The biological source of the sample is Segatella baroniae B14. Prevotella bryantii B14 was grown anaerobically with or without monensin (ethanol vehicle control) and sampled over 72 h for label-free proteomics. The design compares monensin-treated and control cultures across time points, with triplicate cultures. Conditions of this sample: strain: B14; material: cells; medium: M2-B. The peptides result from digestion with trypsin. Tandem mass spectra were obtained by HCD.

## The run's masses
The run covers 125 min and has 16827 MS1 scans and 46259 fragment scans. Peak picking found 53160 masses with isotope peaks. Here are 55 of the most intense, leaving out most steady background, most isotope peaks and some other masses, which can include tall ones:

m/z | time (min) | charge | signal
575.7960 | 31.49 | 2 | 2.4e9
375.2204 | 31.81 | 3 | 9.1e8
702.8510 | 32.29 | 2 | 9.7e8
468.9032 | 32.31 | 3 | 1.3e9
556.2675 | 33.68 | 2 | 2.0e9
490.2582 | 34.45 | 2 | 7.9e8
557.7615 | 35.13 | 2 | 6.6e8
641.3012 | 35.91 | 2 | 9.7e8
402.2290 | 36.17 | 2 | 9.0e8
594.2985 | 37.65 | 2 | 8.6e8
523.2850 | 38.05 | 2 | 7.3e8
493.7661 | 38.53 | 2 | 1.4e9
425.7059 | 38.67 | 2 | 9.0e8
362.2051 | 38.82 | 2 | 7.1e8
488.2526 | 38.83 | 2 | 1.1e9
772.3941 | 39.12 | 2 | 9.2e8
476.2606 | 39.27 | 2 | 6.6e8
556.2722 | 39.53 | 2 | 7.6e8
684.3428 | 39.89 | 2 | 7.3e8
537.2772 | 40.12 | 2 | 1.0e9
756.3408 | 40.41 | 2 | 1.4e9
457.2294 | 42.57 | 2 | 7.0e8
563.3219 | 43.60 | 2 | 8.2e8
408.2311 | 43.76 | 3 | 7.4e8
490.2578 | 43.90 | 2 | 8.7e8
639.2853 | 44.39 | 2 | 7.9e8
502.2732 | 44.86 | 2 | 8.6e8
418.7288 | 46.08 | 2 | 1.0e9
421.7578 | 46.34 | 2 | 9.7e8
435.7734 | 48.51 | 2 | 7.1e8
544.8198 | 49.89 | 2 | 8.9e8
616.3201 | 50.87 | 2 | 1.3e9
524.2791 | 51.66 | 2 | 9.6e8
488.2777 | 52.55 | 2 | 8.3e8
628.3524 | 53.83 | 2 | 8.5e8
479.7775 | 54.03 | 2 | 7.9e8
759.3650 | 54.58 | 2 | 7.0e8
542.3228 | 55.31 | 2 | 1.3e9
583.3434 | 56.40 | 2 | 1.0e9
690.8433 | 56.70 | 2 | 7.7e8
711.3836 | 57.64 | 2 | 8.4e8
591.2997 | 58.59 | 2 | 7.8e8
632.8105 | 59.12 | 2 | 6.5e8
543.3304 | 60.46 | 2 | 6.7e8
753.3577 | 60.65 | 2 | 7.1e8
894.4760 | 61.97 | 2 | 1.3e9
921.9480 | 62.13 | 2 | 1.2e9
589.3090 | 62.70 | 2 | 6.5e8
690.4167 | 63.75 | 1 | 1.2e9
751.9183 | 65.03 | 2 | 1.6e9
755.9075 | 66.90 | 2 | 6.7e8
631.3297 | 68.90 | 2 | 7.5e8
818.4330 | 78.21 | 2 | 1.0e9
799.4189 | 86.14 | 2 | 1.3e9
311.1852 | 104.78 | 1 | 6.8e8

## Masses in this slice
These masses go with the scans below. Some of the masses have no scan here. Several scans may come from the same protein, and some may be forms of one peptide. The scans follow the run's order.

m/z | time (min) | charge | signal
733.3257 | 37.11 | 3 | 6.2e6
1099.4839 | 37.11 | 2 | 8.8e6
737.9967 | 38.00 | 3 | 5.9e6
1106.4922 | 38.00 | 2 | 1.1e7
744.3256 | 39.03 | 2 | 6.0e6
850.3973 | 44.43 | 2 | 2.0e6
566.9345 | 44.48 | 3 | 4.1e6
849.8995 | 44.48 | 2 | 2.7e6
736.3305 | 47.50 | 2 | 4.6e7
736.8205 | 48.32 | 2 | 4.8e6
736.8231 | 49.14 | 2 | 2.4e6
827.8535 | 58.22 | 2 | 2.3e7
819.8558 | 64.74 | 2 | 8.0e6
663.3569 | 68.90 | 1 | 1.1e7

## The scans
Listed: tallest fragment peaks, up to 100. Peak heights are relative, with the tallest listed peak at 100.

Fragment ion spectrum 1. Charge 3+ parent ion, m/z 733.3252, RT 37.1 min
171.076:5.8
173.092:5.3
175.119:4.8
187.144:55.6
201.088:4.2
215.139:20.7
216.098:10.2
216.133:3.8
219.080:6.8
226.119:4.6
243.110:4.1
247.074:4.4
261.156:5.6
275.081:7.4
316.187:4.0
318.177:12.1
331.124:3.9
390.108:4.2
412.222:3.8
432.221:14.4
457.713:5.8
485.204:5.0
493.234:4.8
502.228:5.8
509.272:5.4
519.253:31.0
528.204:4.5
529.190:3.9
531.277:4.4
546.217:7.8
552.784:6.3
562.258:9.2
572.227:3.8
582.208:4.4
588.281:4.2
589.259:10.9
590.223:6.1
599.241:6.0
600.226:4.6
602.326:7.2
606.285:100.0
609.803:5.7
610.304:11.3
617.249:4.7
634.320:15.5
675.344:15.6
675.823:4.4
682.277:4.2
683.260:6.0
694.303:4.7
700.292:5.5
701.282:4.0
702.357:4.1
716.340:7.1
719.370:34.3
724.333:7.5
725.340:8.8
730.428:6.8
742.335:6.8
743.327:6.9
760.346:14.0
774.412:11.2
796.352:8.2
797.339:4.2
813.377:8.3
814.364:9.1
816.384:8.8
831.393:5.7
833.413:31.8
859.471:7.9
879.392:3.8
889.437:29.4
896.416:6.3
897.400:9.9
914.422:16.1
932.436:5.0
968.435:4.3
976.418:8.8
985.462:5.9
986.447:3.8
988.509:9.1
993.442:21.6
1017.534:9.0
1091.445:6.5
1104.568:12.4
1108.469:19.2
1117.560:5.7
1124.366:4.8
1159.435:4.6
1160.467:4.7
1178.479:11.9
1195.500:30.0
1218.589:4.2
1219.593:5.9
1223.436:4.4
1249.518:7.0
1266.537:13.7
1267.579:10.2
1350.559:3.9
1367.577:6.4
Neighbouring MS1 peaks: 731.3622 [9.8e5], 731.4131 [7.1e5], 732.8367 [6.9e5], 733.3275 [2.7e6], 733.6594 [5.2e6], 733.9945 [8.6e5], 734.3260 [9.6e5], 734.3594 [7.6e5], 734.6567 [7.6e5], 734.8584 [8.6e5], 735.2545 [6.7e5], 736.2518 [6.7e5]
Best hit: TLTNTNDATASDC(cam)NLSSNGNK (99%)
From: OprO/OprP family protein (PBR_2217, D8DWY9, Segatella baroniae)
Ion assignments: 173.092 -> int. AT | 187.144 -> a2 | 215.139 -> b2 | 216.098 -> int. TN | 261.156 -> y2 | 275.081 -> int. C(cam)N | 316.187 -> b3 | 318.177 -> y3 | 331.124 -> int. TND | 390.108 -> int. DC(cam)N | 412.222 -> b4-H2O | 432.221 -> y4 | 502.228 -> y5-NH3 | 519.253 -> y5 | 531.277 -> b5 | 589.259 -> y6-NH3 | 606.285 -> y6 | 719.370 -> y7 | 742.335 -> b7-H2O | 743.327 -> b7-NH3 | 760.346 -> b7 | 813.377 -> b8-H2O | 814.364 -> b8-NH3 | 816.384 -> y8-NH3 | 831.393 -> b8 | 833.413 -> y8 | 914.422 -> b9-H2O | 932.436 -> b9 | 976.418 -> y9-NH3 | 985.462 -> b10-H2O | 986.447 -> b10-NH3 | 993.442 -> y9 | 1091.445 -> y10-NH3 | 1108.469 -> y10 | 1178.479 -> y11-NH3 | 1195.500 -> y11 | 1249.518 -> y12-NH3 | 1266.537 -> y12 | 1350.559 -> y13-NH3 | 1367.577 -> y13

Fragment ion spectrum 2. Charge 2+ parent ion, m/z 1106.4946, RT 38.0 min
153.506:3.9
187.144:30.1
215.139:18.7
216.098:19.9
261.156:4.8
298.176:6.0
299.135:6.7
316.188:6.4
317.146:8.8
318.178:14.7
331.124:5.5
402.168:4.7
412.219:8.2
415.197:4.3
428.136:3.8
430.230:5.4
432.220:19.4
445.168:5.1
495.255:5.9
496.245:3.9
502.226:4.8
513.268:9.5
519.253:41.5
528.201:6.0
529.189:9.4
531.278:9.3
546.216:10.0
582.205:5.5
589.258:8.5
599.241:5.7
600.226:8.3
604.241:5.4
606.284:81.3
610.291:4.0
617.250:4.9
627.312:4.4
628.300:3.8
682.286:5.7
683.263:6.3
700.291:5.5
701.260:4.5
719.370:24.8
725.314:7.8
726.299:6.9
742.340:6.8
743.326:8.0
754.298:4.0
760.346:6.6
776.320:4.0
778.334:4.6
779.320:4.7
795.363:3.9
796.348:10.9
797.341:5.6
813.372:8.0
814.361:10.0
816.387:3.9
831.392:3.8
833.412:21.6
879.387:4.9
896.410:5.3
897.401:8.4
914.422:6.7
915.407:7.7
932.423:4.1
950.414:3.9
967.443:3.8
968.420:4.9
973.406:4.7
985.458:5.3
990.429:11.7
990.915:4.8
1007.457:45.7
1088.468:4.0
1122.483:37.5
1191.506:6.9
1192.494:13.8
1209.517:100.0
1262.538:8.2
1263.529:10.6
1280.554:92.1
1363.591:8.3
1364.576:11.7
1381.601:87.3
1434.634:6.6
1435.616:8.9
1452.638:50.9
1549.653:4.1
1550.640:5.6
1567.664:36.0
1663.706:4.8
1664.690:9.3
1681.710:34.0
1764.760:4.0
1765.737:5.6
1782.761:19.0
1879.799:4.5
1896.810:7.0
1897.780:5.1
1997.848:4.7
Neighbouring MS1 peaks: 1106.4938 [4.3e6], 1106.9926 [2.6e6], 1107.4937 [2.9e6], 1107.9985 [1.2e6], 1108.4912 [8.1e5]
Relative to scan 1, this peptide measures about 14.02 Da heavier. Recurring here: that scan's b8, y2, y3, y4, y5, y6, y7 and y8. Moved by the same mass: scan 1's y9 to 1007.457, y10 to 1122.483, y11 to 1209.517, y12 to 1280.554, y13 to 1381.601.
Best hit: TLTNTNDATASDC(pam)NLSSNGNK (90%)
From: OprO/OprP family protein (PBR_2217, D8DWY9, Segatella baroniae)
Ion assignments: 187.144 -> a2 | 215.139 -> b2 | 216.098 -> int. TN | 261.156 -> y2 | 298.176 -> b3-H2O | 299.135 -> int. TNT-H2O | 316.188 -> b3 | 317.146 -> int. TNT | 318.178 -> y3 | 331.124 -> int. TND | 412.219 -> b4-H2O | 415.197 -> y4-NH3 | 430.230 -> b4 | 432.220 -> y4 | 445.168 -> int. NTND | 502.226 -> y5-NH3 | 513.268 -> b5-H2O | 519.253 -> y5 | 531.278 -> b5 | 589.258 -> y6-NH3 | 606.284 -> y6 | 627.312 -> b6-H2O | 628.300 -> b6-NH3 | 719.370 -> y7 | 742.340 -> b7-H2O | 743.326 -> b7-NH3 | 760.346 -> b7 | 813.372 -> b8-H2O | 814.361 -> b8-NH3 | 816.387 -> y8-NH3 | 831.392 -> b8 | 833.412 -> y8 | 914.422 -> b9-H2O | 915.407 -> b9-NH3 | 985.458 -> b10-H2O | 990.429 -> y9-NH3 | 990.915 -> y19-NH3²⁺ | 1007.457 -> y9 | 1122.483 -> y10 | 1191.506 -> y11-H2O | 1192.494 -> y11-NH3 | 1209.517 -> y11 | 1262.538 -> y12-H2O | 1263.529 -> y12-NH3 | 1280.554 -> y12 | 1363.591 -> y13-H2O | 1364.576 -> y13-NH3 | 1381.601 -> y13 | 1434.634 -> y14-H2O | 1435.616 -> y14-NH3 | 1452.638 -> y14 | 1549.653 -> y15-H2O | 1550.640 -> y15-NH3 | 1567.664 -> y15 | 1663.706 -> y16-H2O | 1664.690 -> y16-NH3 | 1681.710 -> y16 | 1764.760 -> y17-H2O | 1765.737 -> y17-NH3 | 1782.761 -> y17 | 1896.810 -> y18 | 1997.848 -> y19

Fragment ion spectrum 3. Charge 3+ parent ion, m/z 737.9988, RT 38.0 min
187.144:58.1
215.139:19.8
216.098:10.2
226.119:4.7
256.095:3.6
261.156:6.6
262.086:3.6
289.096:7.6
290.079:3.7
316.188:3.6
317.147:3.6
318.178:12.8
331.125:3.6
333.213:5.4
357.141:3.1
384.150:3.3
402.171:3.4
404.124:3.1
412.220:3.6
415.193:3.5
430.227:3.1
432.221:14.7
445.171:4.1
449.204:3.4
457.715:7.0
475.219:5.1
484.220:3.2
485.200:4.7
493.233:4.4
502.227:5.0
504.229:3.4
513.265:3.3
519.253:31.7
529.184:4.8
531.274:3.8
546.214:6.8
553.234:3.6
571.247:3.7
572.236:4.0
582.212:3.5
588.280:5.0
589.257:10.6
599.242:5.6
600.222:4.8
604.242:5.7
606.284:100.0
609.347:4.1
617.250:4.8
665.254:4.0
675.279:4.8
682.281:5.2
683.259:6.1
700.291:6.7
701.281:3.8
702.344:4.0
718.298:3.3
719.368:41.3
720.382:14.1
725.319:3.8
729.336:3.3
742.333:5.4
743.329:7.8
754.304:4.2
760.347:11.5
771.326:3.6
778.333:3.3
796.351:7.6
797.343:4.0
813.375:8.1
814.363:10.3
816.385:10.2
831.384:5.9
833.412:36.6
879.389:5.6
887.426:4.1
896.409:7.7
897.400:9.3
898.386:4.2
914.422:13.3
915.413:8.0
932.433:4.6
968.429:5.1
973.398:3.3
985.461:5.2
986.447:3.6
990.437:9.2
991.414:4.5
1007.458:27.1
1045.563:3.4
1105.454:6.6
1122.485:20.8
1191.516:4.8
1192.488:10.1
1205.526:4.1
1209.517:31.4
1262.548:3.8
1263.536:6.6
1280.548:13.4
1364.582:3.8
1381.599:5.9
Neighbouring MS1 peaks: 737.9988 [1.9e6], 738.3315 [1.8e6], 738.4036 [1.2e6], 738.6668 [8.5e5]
The same neutral mass as scan 2, at another charge and at about the same time. The peaks in common include scan 2's y6, y7, y8, y9, y10, y11, y12 and y13.
Best hit: TLTNTNDATASDC(pam)NLSSNGNK (90%)
From: OprO/OprP family protein (PBR_2217, D8DWY9, Segatella baroniae)
Ion assignments: 187.144 -> a2 | 215.139 -> b2 | 216.098 -> int. TN | 261.156 -> y2 | 262.086 -> int. DC(pam)-CO | 289.096 -> int. C(pam)N | 290.079 -> int. DC(pam) | 316.188 -> b3 | 317.147 -> int. TNT | 318.178 -> y3 | 331.125 -> int. TND | 404.124 -> int. DC(pam)N | 412.220 -> b4-H2O | 415.193 -> y4-NH3 | 430.227 -> b4 | 432.221 -> y4 | 445.171 -> int. NTND | 502.227 -> y5-NH3 | 504.229 -> y9²⁺ | 513.265 -> b5-H2O | 519.253 -> y5 | 531.274 -> b5 | 553.234 -> y10-NH3²⁺ | 588.280 -> y6-H2O | 589.257 -> y6-NH3 | 606.284 -> y6 | 702.344 -> y7-NH3 | 719.368 -> y7 | 742.333 -> b7-H2O | 760.347 -> b7 | 813.375 -> b8-H2O | 814.363 -> b8-NH3 | 816.385 -> y8-NH3 | 831.384 -> b8 | 833.412 -> y8 | 914.422 -> b9-H2O | 915.413 -> b9-NH3 | 932.433 -> b9 | 985.461 -> b10-H2O | 986.447 -> b10-NH3 | 990.437 -> y9-NH3 | 1007.458 -> y9 | 1105.454 -> y10-NH3 | 1122.485 -> y10 | 1191.516 -> y11-H2O | 1192.488 -> y11-NH3 | 1205.526 -> b12 | 1209.517 -> y11 | 1262.548 -> y12-H2O | 1263.536 -> y12-NH3 | 1280.548 -> y12 | 1364.582 -> y13-NH3 | 1381.599 -> y13

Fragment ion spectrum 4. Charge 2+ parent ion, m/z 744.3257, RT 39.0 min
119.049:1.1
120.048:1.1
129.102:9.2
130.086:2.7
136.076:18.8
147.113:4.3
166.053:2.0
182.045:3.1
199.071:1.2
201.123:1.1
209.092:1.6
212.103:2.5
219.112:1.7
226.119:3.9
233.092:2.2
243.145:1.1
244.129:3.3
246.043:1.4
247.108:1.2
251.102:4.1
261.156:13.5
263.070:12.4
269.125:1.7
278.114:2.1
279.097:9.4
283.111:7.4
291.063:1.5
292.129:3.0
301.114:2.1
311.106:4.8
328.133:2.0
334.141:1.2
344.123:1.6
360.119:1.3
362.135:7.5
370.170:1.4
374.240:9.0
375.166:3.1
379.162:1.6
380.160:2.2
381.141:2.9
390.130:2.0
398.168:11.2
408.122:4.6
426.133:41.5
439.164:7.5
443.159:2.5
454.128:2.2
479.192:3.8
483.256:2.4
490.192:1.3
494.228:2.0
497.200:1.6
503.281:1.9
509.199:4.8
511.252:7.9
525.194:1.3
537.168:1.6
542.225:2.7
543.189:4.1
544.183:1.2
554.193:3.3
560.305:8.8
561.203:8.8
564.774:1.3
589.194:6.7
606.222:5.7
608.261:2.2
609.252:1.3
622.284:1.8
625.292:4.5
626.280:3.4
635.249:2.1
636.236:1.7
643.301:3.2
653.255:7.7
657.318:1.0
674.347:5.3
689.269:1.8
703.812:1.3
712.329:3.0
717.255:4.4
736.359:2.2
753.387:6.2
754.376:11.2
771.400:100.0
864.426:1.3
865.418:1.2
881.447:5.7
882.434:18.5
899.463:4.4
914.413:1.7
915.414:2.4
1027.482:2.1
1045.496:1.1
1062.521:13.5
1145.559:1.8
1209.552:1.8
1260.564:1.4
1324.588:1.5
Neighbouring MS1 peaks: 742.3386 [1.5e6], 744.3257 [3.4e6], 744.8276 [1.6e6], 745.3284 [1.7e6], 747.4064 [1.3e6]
Best hit: YDM(ox)YQPNGEINK (99%)
From: OprO/OprP family protein (PBR_2217, D8DWY9, Segatella baroniae)
Ion assignments: 129.102 -> y1-H2O | 130.086 -> y1-NH3 | 136.076 -> immonium Y | 147.113 -> y1 | 212.103 -> int. PN | 226.119 -> int. QP | 243.145 -> y2-H2O | 244.129 -> y2-NH3 | 251.102 -> a2 | 261.156 -> y2 | 263.070 -> int. DM(ox) | 269.125 -> int. PNG | 279.097 -> b2 | 283.111 -> int. M(ox)Y-CO | 292.129 -> int. YQ | 301.114 -> int. NGE | 311.106 -> int. M(ox)Y | 362.135 -> b3-CH4SO | 374.240 -> y3 | 398.168 -> int. PNGE | 408.122 -> b3-H2O | 426.133 -> b3 | 439.164 -> int. M(ox)YQ | 503.281 -> y4 | 511.252 -> int. PNGEI | 525.194 -> b4-CH4SO | 554.193 -> int. DM(ox)YQ | 560.305 -> y5 | 561.203 -> a4 | 589.194 -> b4 | 625.292 -> int. PNGEIN | 653.255 -> b5-CH4SO | 657.318 -> y6-NH3 | 674.347 -> y6 | 712.329 -> p-CH4SO²⁺ | 717.255 -> b5 | 753.387 -> y7-H2O | 754.376 -> y7-NH3 | 771.400 -> y7 | 881.447 -> y8-H2O | 882.434 -> y8-NH3 | 899.463 -> y8 | 1045.496 -> y9-NH3 | 1062.521 -> y9 | 1145.559 -> y10-CH4SO | 1209.552 -> y10 | 1324.588 -> y11

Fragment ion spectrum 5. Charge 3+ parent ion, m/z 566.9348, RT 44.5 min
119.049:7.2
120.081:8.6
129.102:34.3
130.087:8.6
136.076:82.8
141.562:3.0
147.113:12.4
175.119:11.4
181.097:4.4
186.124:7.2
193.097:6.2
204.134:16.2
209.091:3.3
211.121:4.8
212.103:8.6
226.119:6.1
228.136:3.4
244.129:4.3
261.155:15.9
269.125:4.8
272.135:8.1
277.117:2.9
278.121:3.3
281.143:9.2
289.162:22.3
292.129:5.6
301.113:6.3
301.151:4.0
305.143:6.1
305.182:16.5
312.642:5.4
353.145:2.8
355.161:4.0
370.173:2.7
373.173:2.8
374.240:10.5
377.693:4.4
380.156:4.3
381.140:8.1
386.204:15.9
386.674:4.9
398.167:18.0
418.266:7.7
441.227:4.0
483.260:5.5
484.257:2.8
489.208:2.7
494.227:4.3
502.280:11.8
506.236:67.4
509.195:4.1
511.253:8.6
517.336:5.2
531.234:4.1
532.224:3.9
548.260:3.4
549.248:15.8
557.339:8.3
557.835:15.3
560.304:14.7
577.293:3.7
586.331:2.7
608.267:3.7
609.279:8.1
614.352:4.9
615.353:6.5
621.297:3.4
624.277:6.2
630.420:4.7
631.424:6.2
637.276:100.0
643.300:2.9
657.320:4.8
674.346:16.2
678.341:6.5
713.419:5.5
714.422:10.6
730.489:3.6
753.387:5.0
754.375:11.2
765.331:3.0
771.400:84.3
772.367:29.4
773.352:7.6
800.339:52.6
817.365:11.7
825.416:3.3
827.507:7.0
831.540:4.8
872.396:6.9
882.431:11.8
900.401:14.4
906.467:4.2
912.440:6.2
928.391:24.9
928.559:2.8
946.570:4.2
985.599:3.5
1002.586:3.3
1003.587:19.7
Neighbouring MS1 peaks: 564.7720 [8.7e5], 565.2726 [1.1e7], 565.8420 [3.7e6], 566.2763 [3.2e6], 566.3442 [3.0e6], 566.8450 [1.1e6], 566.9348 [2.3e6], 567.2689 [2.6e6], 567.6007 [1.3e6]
Compared with scan 4, this peptide measures about 211.15 Da heavier. The peaks in common include scan 4's y1, y2, y3, y5, y6 and y7. Moved by the same mass: that scan's b3 to 637.276 (b5 here), b4 to 800.339 (b6 here), b5 to 928.391 (b7 here).
Best hit: ARYDMYQPNGEINK (99%)
From: OprO/OprP family protein (PBR_2217, D8DWY9, Segatella baroniae)
Ion assignments: 129.102 -> y1-H2O | 130.087 -> y1-NH3 | 136.076 -> immonium Y | 147.113 -> y1 | 211.121 -> b2-NH3 | 212.103 -> int. PN | 226.119 -> int. QP | 228.136 -> int. IN | 244.129 -> y2-NH3 | 261.155 -> y2 | 269.125 -> int. PNG | 292.129 -> int. YQ | 301.113 -> int. NGE | 374.240 -> y3 | 377.693 -> y7-NH3²⁺ | 386.204 -> y7²⁺ | 398.167 -> int. PNGE | 441.227 -> y8-H2O²⁺ | 489.208 -> b4-NH3 | 506.236 -> b4 | 511.253 -> int. PNGEI | 560.304 -> y5 | 609.279 -> a5 | 637.276 -> b5 | 657.320 -> y6-NH3 | 674.346 -> y6 | 753.387 -> y7-H2O | 754.375 -> y7-NH3 | 771.400 -> y7 | 800.339 -> b6 | 882.431 -> y8-NH3 | 900.401 -> a7 | 928.391 -> b7
Looks chimeric with: KGDTVIVLTGK (2+), giving 186.124 -> b2 | 204.134 -> y2 | 301.151 -> b3 | 305.182 -> y3 | 418.266 -> y4 | 517.336 -> y5 | 614.352 -> b6 | 630.420 -> y6 | 713.419 -> b7 | 1002.586 -> y10

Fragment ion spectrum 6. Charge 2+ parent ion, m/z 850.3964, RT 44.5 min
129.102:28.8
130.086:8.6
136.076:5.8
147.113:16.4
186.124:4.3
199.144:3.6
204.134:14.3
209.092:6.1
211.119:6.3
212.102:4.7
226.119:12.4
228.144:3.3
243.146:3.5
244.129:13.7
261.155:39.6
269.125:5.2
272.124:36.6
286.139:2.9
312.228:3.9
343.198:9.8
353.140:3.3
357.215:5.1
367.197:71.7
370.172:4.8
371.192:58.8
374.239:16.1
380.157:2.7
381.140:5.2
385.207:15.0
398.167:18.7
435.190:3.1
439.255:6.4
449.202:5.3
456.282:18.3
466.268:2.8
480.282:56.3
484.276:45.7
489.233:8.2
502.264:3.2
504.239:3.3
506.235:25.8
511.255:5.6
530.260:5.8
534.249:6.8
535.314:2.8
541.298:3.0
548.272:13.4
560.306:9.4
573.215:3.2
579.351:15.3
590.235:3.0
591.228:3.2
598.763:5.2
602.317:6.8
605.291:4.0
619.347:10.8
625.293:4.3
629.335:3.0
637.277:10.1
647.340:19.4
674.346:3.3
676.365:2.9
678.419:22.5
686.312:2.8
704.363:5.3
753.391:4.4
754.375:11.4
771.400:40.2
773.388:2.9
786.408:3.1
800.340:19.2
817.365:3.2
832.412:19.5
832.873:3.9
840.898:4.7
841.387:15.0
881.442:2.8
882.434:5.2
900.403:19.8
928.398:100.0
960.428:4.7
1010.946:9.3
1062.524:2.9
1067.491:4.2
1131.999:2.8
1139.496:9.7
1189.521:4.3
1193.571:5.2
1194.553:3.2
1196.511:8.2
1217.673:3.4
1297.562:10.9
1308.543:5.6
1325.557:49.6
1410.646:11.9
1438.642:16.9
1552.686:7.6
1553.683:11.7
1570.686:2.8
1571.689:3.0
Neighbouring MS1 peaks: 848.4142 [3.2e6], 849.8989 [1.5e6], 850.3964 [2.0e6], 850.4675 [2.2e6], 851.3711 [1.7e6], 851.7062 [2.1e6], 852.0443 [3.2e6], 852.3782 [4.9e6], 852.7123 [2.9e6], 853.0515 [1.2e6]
Best hit: ARYDMYQPNGEINK via the M+1 peak (99%)
From: OprO/OprP family protein (PBR_2217, D8DWY9, Segatella baroniae)
Ion assignments: 129.102 -> y1-H2O | 130.086 -> y1-NH3 | 136.076 -> immonium Y | 147.113 -> y1 | 211.119 -> b2-NH3 | 228.144 -> b2 | 243.146 -> y2-H2O | 244.129 -> y2-NH3 | 261.155 -> y2 | 269.125 -> int. PNG | 357.215 -> y3-NH3 | 374.239 -> y3 | 398.167 -> int. PNGE | 506.235 -> b4 | 511.255 -> int. PNGEI | 560.306 -> y5 | 598.763 -> b10²⁺ | 625.293 -> int. PNGEIN | 637.277 -> b5 | 674.346 -> y6 | 753.391 -> y7-H2O | 754.375 -> y7-NH3 | 771.400 -> y7 | 800.340 -> b6 | 840.898 -> p-H2O²⁺ | 841.387 -> p-NH3²⁺ | 881.442 -> y8-H2O | 882.434 -> y8-NH3 | 900.403 -> a7 | 928.398 -> b7 | 1062.524 -> y9 | 1139.496 -> b9 | 1193.571 -> y10 | 1196.511 -> b10 | 1297.562 -> a11 | 1308.543 -> b11-NH3 | 1325.557 -> b11 | 1410.646 -> a12 | 1438.642 -> b12 | 1552.686 -> b13 | 1553.683 -> b13+i

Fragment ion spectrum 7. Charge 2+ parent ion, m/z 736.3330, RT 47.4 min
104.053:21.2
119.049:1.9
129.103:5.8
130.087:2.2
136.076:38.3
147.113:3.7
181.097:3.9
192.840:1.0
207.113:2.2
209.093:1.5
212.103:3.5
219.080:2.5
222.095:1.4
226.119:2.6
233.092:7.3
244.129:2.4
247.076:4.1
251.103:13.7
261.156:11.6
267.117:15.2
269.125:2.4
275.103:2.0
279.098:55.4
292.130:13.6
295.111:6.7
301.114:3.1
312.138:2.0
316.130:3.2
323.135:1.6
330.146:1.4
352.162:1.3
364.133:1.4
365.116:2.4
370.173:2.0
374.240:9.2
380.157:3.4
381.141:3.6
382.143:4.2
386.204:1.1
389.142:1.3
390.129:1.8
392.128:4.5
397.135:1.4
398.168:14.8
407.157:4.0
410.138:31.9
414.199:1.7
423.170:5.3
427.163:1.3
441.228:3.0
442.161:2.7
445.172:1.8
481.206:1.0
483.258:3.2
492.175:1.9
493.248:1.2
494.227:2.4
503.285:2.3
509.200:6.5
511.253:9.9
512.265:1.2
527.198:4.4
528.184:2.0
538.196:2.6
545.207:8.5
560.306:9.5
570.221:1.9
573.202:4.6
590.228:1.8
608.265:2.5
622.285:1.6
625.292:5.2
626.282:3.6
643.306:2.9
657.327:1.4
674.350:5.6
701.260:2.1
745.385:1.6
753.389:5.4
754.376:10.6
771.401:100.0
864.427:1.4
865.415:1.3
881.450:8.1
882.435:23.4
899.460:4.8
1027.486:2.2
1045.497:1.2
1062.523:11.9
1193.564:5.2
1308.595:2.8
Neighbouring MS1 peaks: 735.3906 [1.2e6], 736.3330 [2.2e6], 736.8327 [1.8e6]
Compared with scan 4, the neutral mass is about 15.99 Da lighter. The peaks in common include that scan's y2, y3, y4, y5, y6, y7, y8 and y9. Shifted by that mass: that scan's b3 to 410.138, b4 to 573.202, b5 to 701.260, y10 to 1193.564, y11 to 1308.595.
Best hit: YDMYQPNGEINK (90%)
From: OprO/OprP family protein (PBR_2217, D8DWY9, Segatella baroniae)
Ion assignments: 104.053 -> immonium M | 129.103 -> y1-H2O | 130.087 -> y1-NH3 | 136.076 -> immonium Y | 147.113 -> y1 | 212.103 -> int. PN | 219.080 -> int. DM-CO | 226.119 -> int. QP | 244.129 -> y2-NH3 | 247.076 -> int. DM | 251.103 -> a2 | 261.156 -> y2 | 267.117 -> int. MY-CO | 269.125 -> int. PNG | 279.098 -> b2 | 292.130 -> int. YQ | 295.111 -> int. MY | 301.114 -> int. NGE | 374.240 -> y3 | 382.143 -> a3 | 386.204 -> y7²⁺ | 392.128 -> b3-H2O | 398.168 -> int. PNGE | 410.138 -> b3 | 414.199 -> int. NGEI | 423.170 -> int. MYQ | 441.228 -> y8-H2O²⁺ | 503.285 -> y4 | 511.253 -> int. PNGEI | 538.196 -> int. DMYQ | 545.207 -> a4 | 560.306 -> y5 | 573.202 -> b4 | 625.292 -> int. PNGEIN | 657.327 -> y6-NH3 | 674.350 -> y6 | 701.260 -> b5 | 753.389 -> y7-H2O | 754.376 -> y7-NH3 | 771.401 -> y7 | 881.450 -> y8-H2O | 882.435 -> y8-NH3 | 899.460 -> y8 | 1045.497 -> y9-NH3 | 1062.523 -> y9 | 1193.564 -> y10 | 1308.595 -> y11

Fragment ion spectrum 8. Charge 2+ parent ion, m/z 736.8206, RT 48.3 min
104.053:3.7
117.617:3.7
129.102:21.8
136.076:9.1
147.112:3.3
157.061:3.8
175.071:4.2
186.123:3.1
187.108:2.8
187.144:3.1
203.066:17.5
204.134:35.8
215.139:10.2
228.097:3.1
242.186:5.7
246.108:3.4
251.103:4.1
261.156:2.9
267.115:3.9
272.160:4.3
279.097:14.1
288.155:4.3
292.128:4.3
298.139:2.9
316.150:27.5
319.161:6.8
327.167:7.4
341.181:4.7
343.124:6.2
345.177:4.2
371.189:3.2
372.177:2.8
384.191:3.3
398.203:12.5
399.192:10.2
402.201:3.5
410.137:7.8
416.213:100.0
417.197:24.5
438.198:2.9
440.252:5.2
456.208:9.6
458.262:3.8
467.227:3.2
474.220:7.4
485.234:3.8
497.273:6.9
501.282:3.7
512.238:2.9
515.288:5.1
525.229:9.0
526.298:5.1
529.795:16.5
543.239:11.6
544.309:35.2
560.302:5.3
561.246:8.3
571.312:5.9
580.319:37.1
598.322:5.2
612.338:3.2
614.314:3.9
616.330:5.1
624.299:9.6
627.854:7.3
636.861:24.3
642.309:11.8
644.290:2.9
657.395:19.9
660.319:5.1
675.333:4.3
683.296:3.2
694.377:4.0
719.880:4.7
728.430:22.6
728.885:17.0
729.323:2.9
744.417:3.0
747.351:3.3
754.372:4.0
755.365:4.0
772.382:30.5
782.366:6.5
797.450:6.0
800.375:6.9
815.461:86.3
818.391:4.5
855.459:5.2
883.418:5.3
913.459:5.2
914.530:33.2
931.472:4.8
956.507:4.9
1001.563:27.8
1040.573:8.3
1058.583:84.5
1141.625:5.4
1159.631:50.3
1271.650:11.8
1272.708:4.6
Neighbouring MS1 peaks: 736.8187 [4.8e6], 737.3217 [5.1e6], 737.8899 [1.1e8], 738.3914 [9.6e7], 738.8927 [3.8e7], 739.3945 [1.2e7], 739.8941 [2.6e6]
Relative to scan 7, this peptide measures about 0.98 Da heavier. The peaks in common include scan 7's b2, b3, y1, y2 and y5. Moved by the same mass: that scan's y6 to 675.333, y7 to 772.382.
Best hit: YDMYQPN(deam)GEINK (85%)
From: OprO/OprP family protein (PBR_2217, D8DWY9, Segatella baroniae)
Ion assignments: 104.053 -> immonium M | 129.102 -> y1-H2O | 136.076 -> immonium Y | 147.112 -> y1 | 251.103 -> a2 | 261.156 -> y2 | 279.097 -> b2 | 410.137 -> b3 | 560.302 -> y5 | 675.333 -> y6 | 754.372 -> y7-H2O | 772.382 -> y7 | 883.418 -> y8-NH3

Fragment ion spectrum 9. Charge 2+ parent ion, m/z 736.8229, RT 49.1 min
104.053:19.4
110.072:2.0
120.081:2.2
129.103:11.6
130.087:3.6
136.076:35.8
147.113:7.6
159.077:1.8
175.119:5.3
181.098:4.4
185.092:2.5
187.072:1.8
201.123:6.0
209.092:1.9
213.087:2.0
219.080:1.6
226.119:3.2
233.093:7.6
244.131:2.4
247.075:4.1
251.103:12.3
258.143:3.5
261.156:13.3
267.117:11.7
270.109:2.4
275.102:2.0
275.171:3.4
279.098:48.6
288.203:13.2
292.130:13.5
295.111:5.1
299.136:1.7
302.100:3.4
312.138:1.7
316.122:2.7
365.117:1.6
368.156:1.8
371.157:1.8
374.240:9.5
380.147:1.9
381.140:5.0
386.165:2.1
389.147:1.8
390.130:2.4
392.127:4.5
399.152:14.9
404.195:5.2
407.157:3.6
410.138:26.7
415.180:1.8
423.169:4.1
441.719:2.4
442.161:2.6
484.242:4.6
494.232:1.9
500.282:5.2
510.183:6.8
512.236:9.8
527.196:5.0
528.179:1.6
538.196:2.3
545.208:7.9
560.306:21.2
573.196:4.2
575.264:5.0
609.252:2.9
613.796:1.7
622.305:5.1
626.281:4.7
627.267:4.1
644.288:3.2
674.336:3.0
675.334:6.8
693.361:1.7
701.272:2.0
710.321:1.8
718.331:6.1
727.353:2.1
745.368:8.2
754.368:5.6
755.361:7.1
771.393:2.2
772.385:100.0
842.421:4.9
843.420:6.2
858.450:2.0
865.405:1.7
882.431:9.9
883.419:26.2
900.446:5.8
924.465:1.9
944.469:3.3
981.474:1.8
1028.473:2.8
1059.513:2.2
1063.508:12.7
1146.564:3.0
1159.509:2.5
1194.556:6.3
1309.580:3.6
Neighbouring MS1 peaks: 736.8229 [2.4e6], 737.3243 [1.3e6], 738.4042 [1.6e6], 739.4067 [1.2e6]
The same precursor as scan 8. Shared peaks include that scan's b2, b3, y1, y2, y5, y6 and y7.
Best hit: YDMYQPN(deam)GEINK (99%)
From: OprO/OprP family protein (PBR_2217, D8DWY9, Segatella baroniae)
Ion assignments: 104.053 -> immonium M | 129.103 -> y1-H2O | 130.087 -> y1-NH3 | 136.076 -> immonium Y | 147.113 -> y1 | 159.077 -> int. GE-CO | 185.092 -> int. PN(deam)-CO | 187.072 -> int. GE | 213.087 -> int. PN(deam) | 219.080 -> int. DM-CO | 226.119 -> int. QP | 244.131 -> y2-NH3 | 247.075 -> int. DM | 251.103 -> a2 | 261.156 -> y2 | 267.117 -> int. MY-CO | 270.109 -> int. PN(deam)G | 279.098 -> b2 | 292.130 -> int. YQ | 295.111 -> int. MY | 302.100 -> int. N(deam)GE | 374.240 -> y3 | 392.127 -> b3-H2O | 399.152 -> int. PN(deam)GE | 410.138 -> b3 | 415.180 -> int. N(deam)GEI | 423.169 -> int. MYQ | 441.719 -> y8-H2O²⁺ | 512.236 -> int. PN(deam)GEI | 538.196 -> int. DMYQ | 545.208 -> a4 | 560.306 -> y5 | 573.196 -> b4 | 626.281 -> int. PN(deam)GEIN | 675.334 -> y6 | 754.368 -> y7-H2O | 755.361 -> y7-NH3 | 772.385 -> y7 | 882.431 -> y8-H2O | 883.419 -> y8-NH3 | 900.446 -> y8 | 1063.508 -> y9 | 1194.556 -> y10 | 1309.580 -> y11

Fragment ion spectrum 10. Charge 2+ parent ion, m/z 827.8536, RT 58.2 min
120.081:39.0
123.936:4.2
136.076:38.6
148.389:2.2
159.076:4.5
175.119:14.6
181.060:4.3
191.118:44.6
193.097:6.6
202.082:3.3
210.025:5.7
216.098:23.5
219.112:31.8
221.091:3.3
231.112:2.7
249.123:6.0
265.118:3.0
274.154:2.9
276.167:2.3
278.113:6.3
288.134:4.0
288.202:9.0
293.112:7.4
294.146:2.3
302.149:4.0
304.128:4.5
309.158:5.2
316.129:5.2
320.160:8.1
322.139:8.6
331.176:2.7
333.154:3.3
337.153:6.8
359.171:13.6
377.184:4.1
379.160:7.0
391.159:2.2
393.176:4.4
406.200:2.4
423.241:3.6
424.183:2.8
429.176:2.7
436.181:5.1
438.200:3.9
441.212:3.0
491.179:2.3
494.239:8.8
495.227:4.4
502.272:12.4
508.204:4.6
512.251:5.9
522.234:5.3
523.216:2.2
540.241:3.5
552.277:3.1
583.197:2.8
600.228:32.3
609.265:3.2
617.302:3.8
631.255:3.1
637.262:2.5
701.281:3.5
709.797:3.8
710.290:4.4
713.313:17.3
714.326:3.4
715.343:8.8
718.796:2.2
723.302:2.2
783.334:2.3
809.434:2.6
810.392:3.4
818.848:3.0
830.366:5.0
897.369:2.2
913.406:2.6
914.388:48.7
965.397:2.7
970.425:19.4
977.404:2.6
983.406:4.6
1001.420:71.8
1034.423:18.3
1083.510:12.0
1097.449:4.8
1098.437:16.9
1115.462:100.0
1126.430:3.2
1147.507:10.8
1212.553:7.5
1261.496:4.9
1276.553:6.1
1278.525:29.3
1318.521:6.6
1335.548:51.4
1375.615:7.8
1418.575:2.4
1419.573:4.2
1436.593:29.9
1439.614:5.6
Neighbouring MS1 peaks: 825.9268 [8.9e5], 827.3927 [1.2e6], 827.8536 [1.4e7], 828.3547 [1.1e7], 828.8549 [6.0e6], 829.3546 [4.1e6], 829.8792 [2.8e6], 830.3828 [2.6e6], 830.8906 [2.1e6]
Best hit: SQYELGM(ox)DYEFTR (99%)
From: OprO/OprP family protein (PBR_2217, D8DWY9, Segatella baroniae)
Ion assignments: 120.081 -> immonium F | 136.076 -> immonium Y | 175.119 -> y1 | 216.098 -> b2 | 276.167 -> y2 | 379.160 -> b3 | 491.179 -> b4-NH3 | 508.204 -> b4 | 552.277 -> y4 | 715.343 -> y5 | 818.848 -> p-H2O²⁺ | 830.366 -> y6 | 913.406 -> y7-CH4SO | 970.425 -> y8-CH4SO | 977.404 -> y7 | 1034.423 -> y8 | 1083.510 -> y9-CH4SO | 1147.507 -> y9 | 1212.553 -> y10-CH4SO | 1276.553 -> y10 | 1375.615 -> y11-CH4SO | 1439.614 -> y11

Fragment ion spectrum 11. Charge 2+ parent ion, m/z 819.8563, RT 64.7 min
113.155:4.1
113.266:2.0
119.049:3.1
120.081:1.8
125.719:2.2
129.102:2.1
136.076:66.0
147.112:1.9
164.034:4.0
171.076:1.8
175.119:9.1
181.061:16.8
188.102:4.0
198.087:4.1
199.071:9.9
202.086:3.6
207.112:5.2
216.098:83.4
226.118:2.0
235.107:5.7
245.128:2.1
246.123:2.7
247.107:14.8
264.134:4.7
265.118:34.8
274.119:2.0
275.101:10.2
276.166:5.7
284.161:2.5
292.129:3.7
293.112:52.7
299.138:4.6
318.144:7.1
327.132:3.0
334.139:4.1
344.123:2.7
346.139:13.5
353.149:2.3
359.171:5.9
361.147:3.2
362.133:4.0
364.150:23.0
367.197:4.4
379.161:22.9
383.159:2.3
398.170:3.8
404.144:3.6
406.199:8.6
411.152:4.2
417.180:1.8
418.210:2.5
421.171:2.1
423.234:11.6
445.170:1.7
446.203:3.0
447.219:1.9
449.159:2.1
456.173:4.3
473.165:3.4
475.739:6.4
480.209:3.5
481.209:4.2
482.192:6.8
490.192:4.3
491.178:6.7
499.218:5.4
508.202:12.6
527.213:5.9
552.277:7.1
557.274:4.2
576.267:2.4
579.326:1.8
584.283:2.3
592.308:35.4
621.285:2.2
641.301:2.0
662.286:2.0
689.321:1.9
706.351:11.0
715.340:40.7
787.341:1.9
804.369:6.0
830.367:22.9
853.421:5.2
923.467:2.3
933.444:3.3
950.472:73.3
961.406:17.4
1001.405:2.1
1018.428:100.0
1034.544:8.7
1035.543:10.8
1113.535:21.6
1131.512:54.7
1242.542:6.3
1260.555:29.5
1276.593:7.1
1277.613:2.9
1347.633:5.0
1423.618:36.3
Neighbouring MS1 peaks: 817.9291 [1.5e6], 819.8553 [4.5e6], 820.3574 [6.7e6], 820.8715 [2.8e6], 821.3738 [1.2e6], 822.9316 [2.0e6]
Compared with scan 10, the neutral mass is about 15.99 Da lighter. Recurring here: that scan's b2, b3, b4, y1, y2, y4, y5 and y6. Moved by the same mass: that scan's y7 to 961.406, y8 to 1018.428, y9 to 1131.512, y10 to 1260.555, y11 to 1423.618.
Best hit: SQYELGMDYEFTR (99%)
From: OprO/OprP family protein (PBR_2217, D8DWY9, Segatella baroniae)
Ion assignments: 120.081 -> immonium F | 136.076 -> immonium Y | 175.119 -> y1 | 188.102 -> a2 | 198.087 -> b2-H2O | 199.071 -> b2-NH3 | 216.098 -> b2 | 264.134 -> int. QY-CO | 276.166 -> y2 | 292.129 -> int. QY | 361.147 -> b3-H2O | 362.133 -> b3-NH3 | 379.161 -> b3 | 406.199 -> int. YEL | 417.180 -> int. LGMD | 421.171 -> int. QYE | 423.234 -> y3 | 480.209 -> a4 | 481.209 -> y7²⁺ | 490.192 -> b4-H2O | 491.178 -> b4-NH3 | 508.202 -> b4 | 552.277 -> y4 | 621.285 -> b5 | 715.340 -> y5 | 830.367 -> y6 | 961.406 -> y7 | 1001.405 -> y8-NH3 | 1018.428 -> y8 | 1131.512 -> y9 | 1242.542 -> y10-H2O | 1260.555 -> y10 | 1423.618 -> y11
Looks chimeric with: EYAYYPFNPQGYK (2+), giving 147.112 -> y1 | 293.112 -> b2 | 364.150 -> b3 | 367.197 -> y3 | 527.213 -> b4 | 592.308 -> y5 | 706.351 -> y6 | 853.421 -> y7 | 950.472 -> y8 | 1113.535 -> y9 | 1276.593 -> y10 | 1347.633 -> y11

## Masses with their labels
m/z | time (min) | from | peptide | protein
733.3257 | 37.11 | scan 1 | TLTNTNDATASDC(cam)NLSSNGNK | OprO/OprP family protein (D8DWY9)
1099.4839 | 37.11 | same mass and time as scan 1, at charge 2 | TLTNTNDATASDC(cam)NLSSNGNK | OprO/OprP family protein (D8DWY9)
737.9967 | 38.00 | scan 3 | TLTNTNDATASDC(pam)NLSSNGNK | OprO/OprP family protein (D8DWY9)
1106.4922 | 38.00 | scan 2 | TLTNTNDATASDC(pam)NLSSNGNK | OprO/OprP family protein (D8DWY9)
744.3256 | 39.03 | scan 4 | YDM(ox)YQPNGEINK | OprO/OprP family protein (D8DWY9)
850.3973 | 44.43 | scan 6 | ARYDMYQPNGEINK via the M+1 peak | OprO/OprP family protein (D8DWY9)
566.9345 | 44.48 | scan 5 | ARYDMYQPNGEINK | OprO/OprP family protein (D8DWY9)
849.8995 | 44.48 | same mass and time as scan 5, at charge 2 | ARYDMYQPNGEINK | OprO/OprP family protein (D8DWY9)
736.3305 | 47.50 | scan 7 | YDMYQPNGEINK | OprO/OprP family protein (D8DWY9)
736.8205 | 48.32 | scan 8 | YDMYQPN(deam)GEINK | OprO/OprP family protein (D8DWY9)
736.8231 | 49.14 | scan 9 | YDMYQPN(deam)GEINK | OprO/OprP family protein (D8DWY9)
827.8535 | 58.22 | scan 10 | SQYELGM(ox)DYEFTR | OprO/OprP family protein (D8DWY9)
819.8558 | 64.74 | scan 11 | SQYELGMDYEFTR | OprO/OprP family protein (D8DWY9)
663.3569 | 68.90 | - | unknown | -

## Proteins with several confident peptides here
- Scans 1, 2, 3, 4, 5, 6, 7, 8, 9, 10 and 11: 4 peptides of OprO/OprP family protein (PBR_2217, D8DWY9, Segatella baroniae). These scans cover residues 271-291, 312-325 and 328-340 of its 372 residues.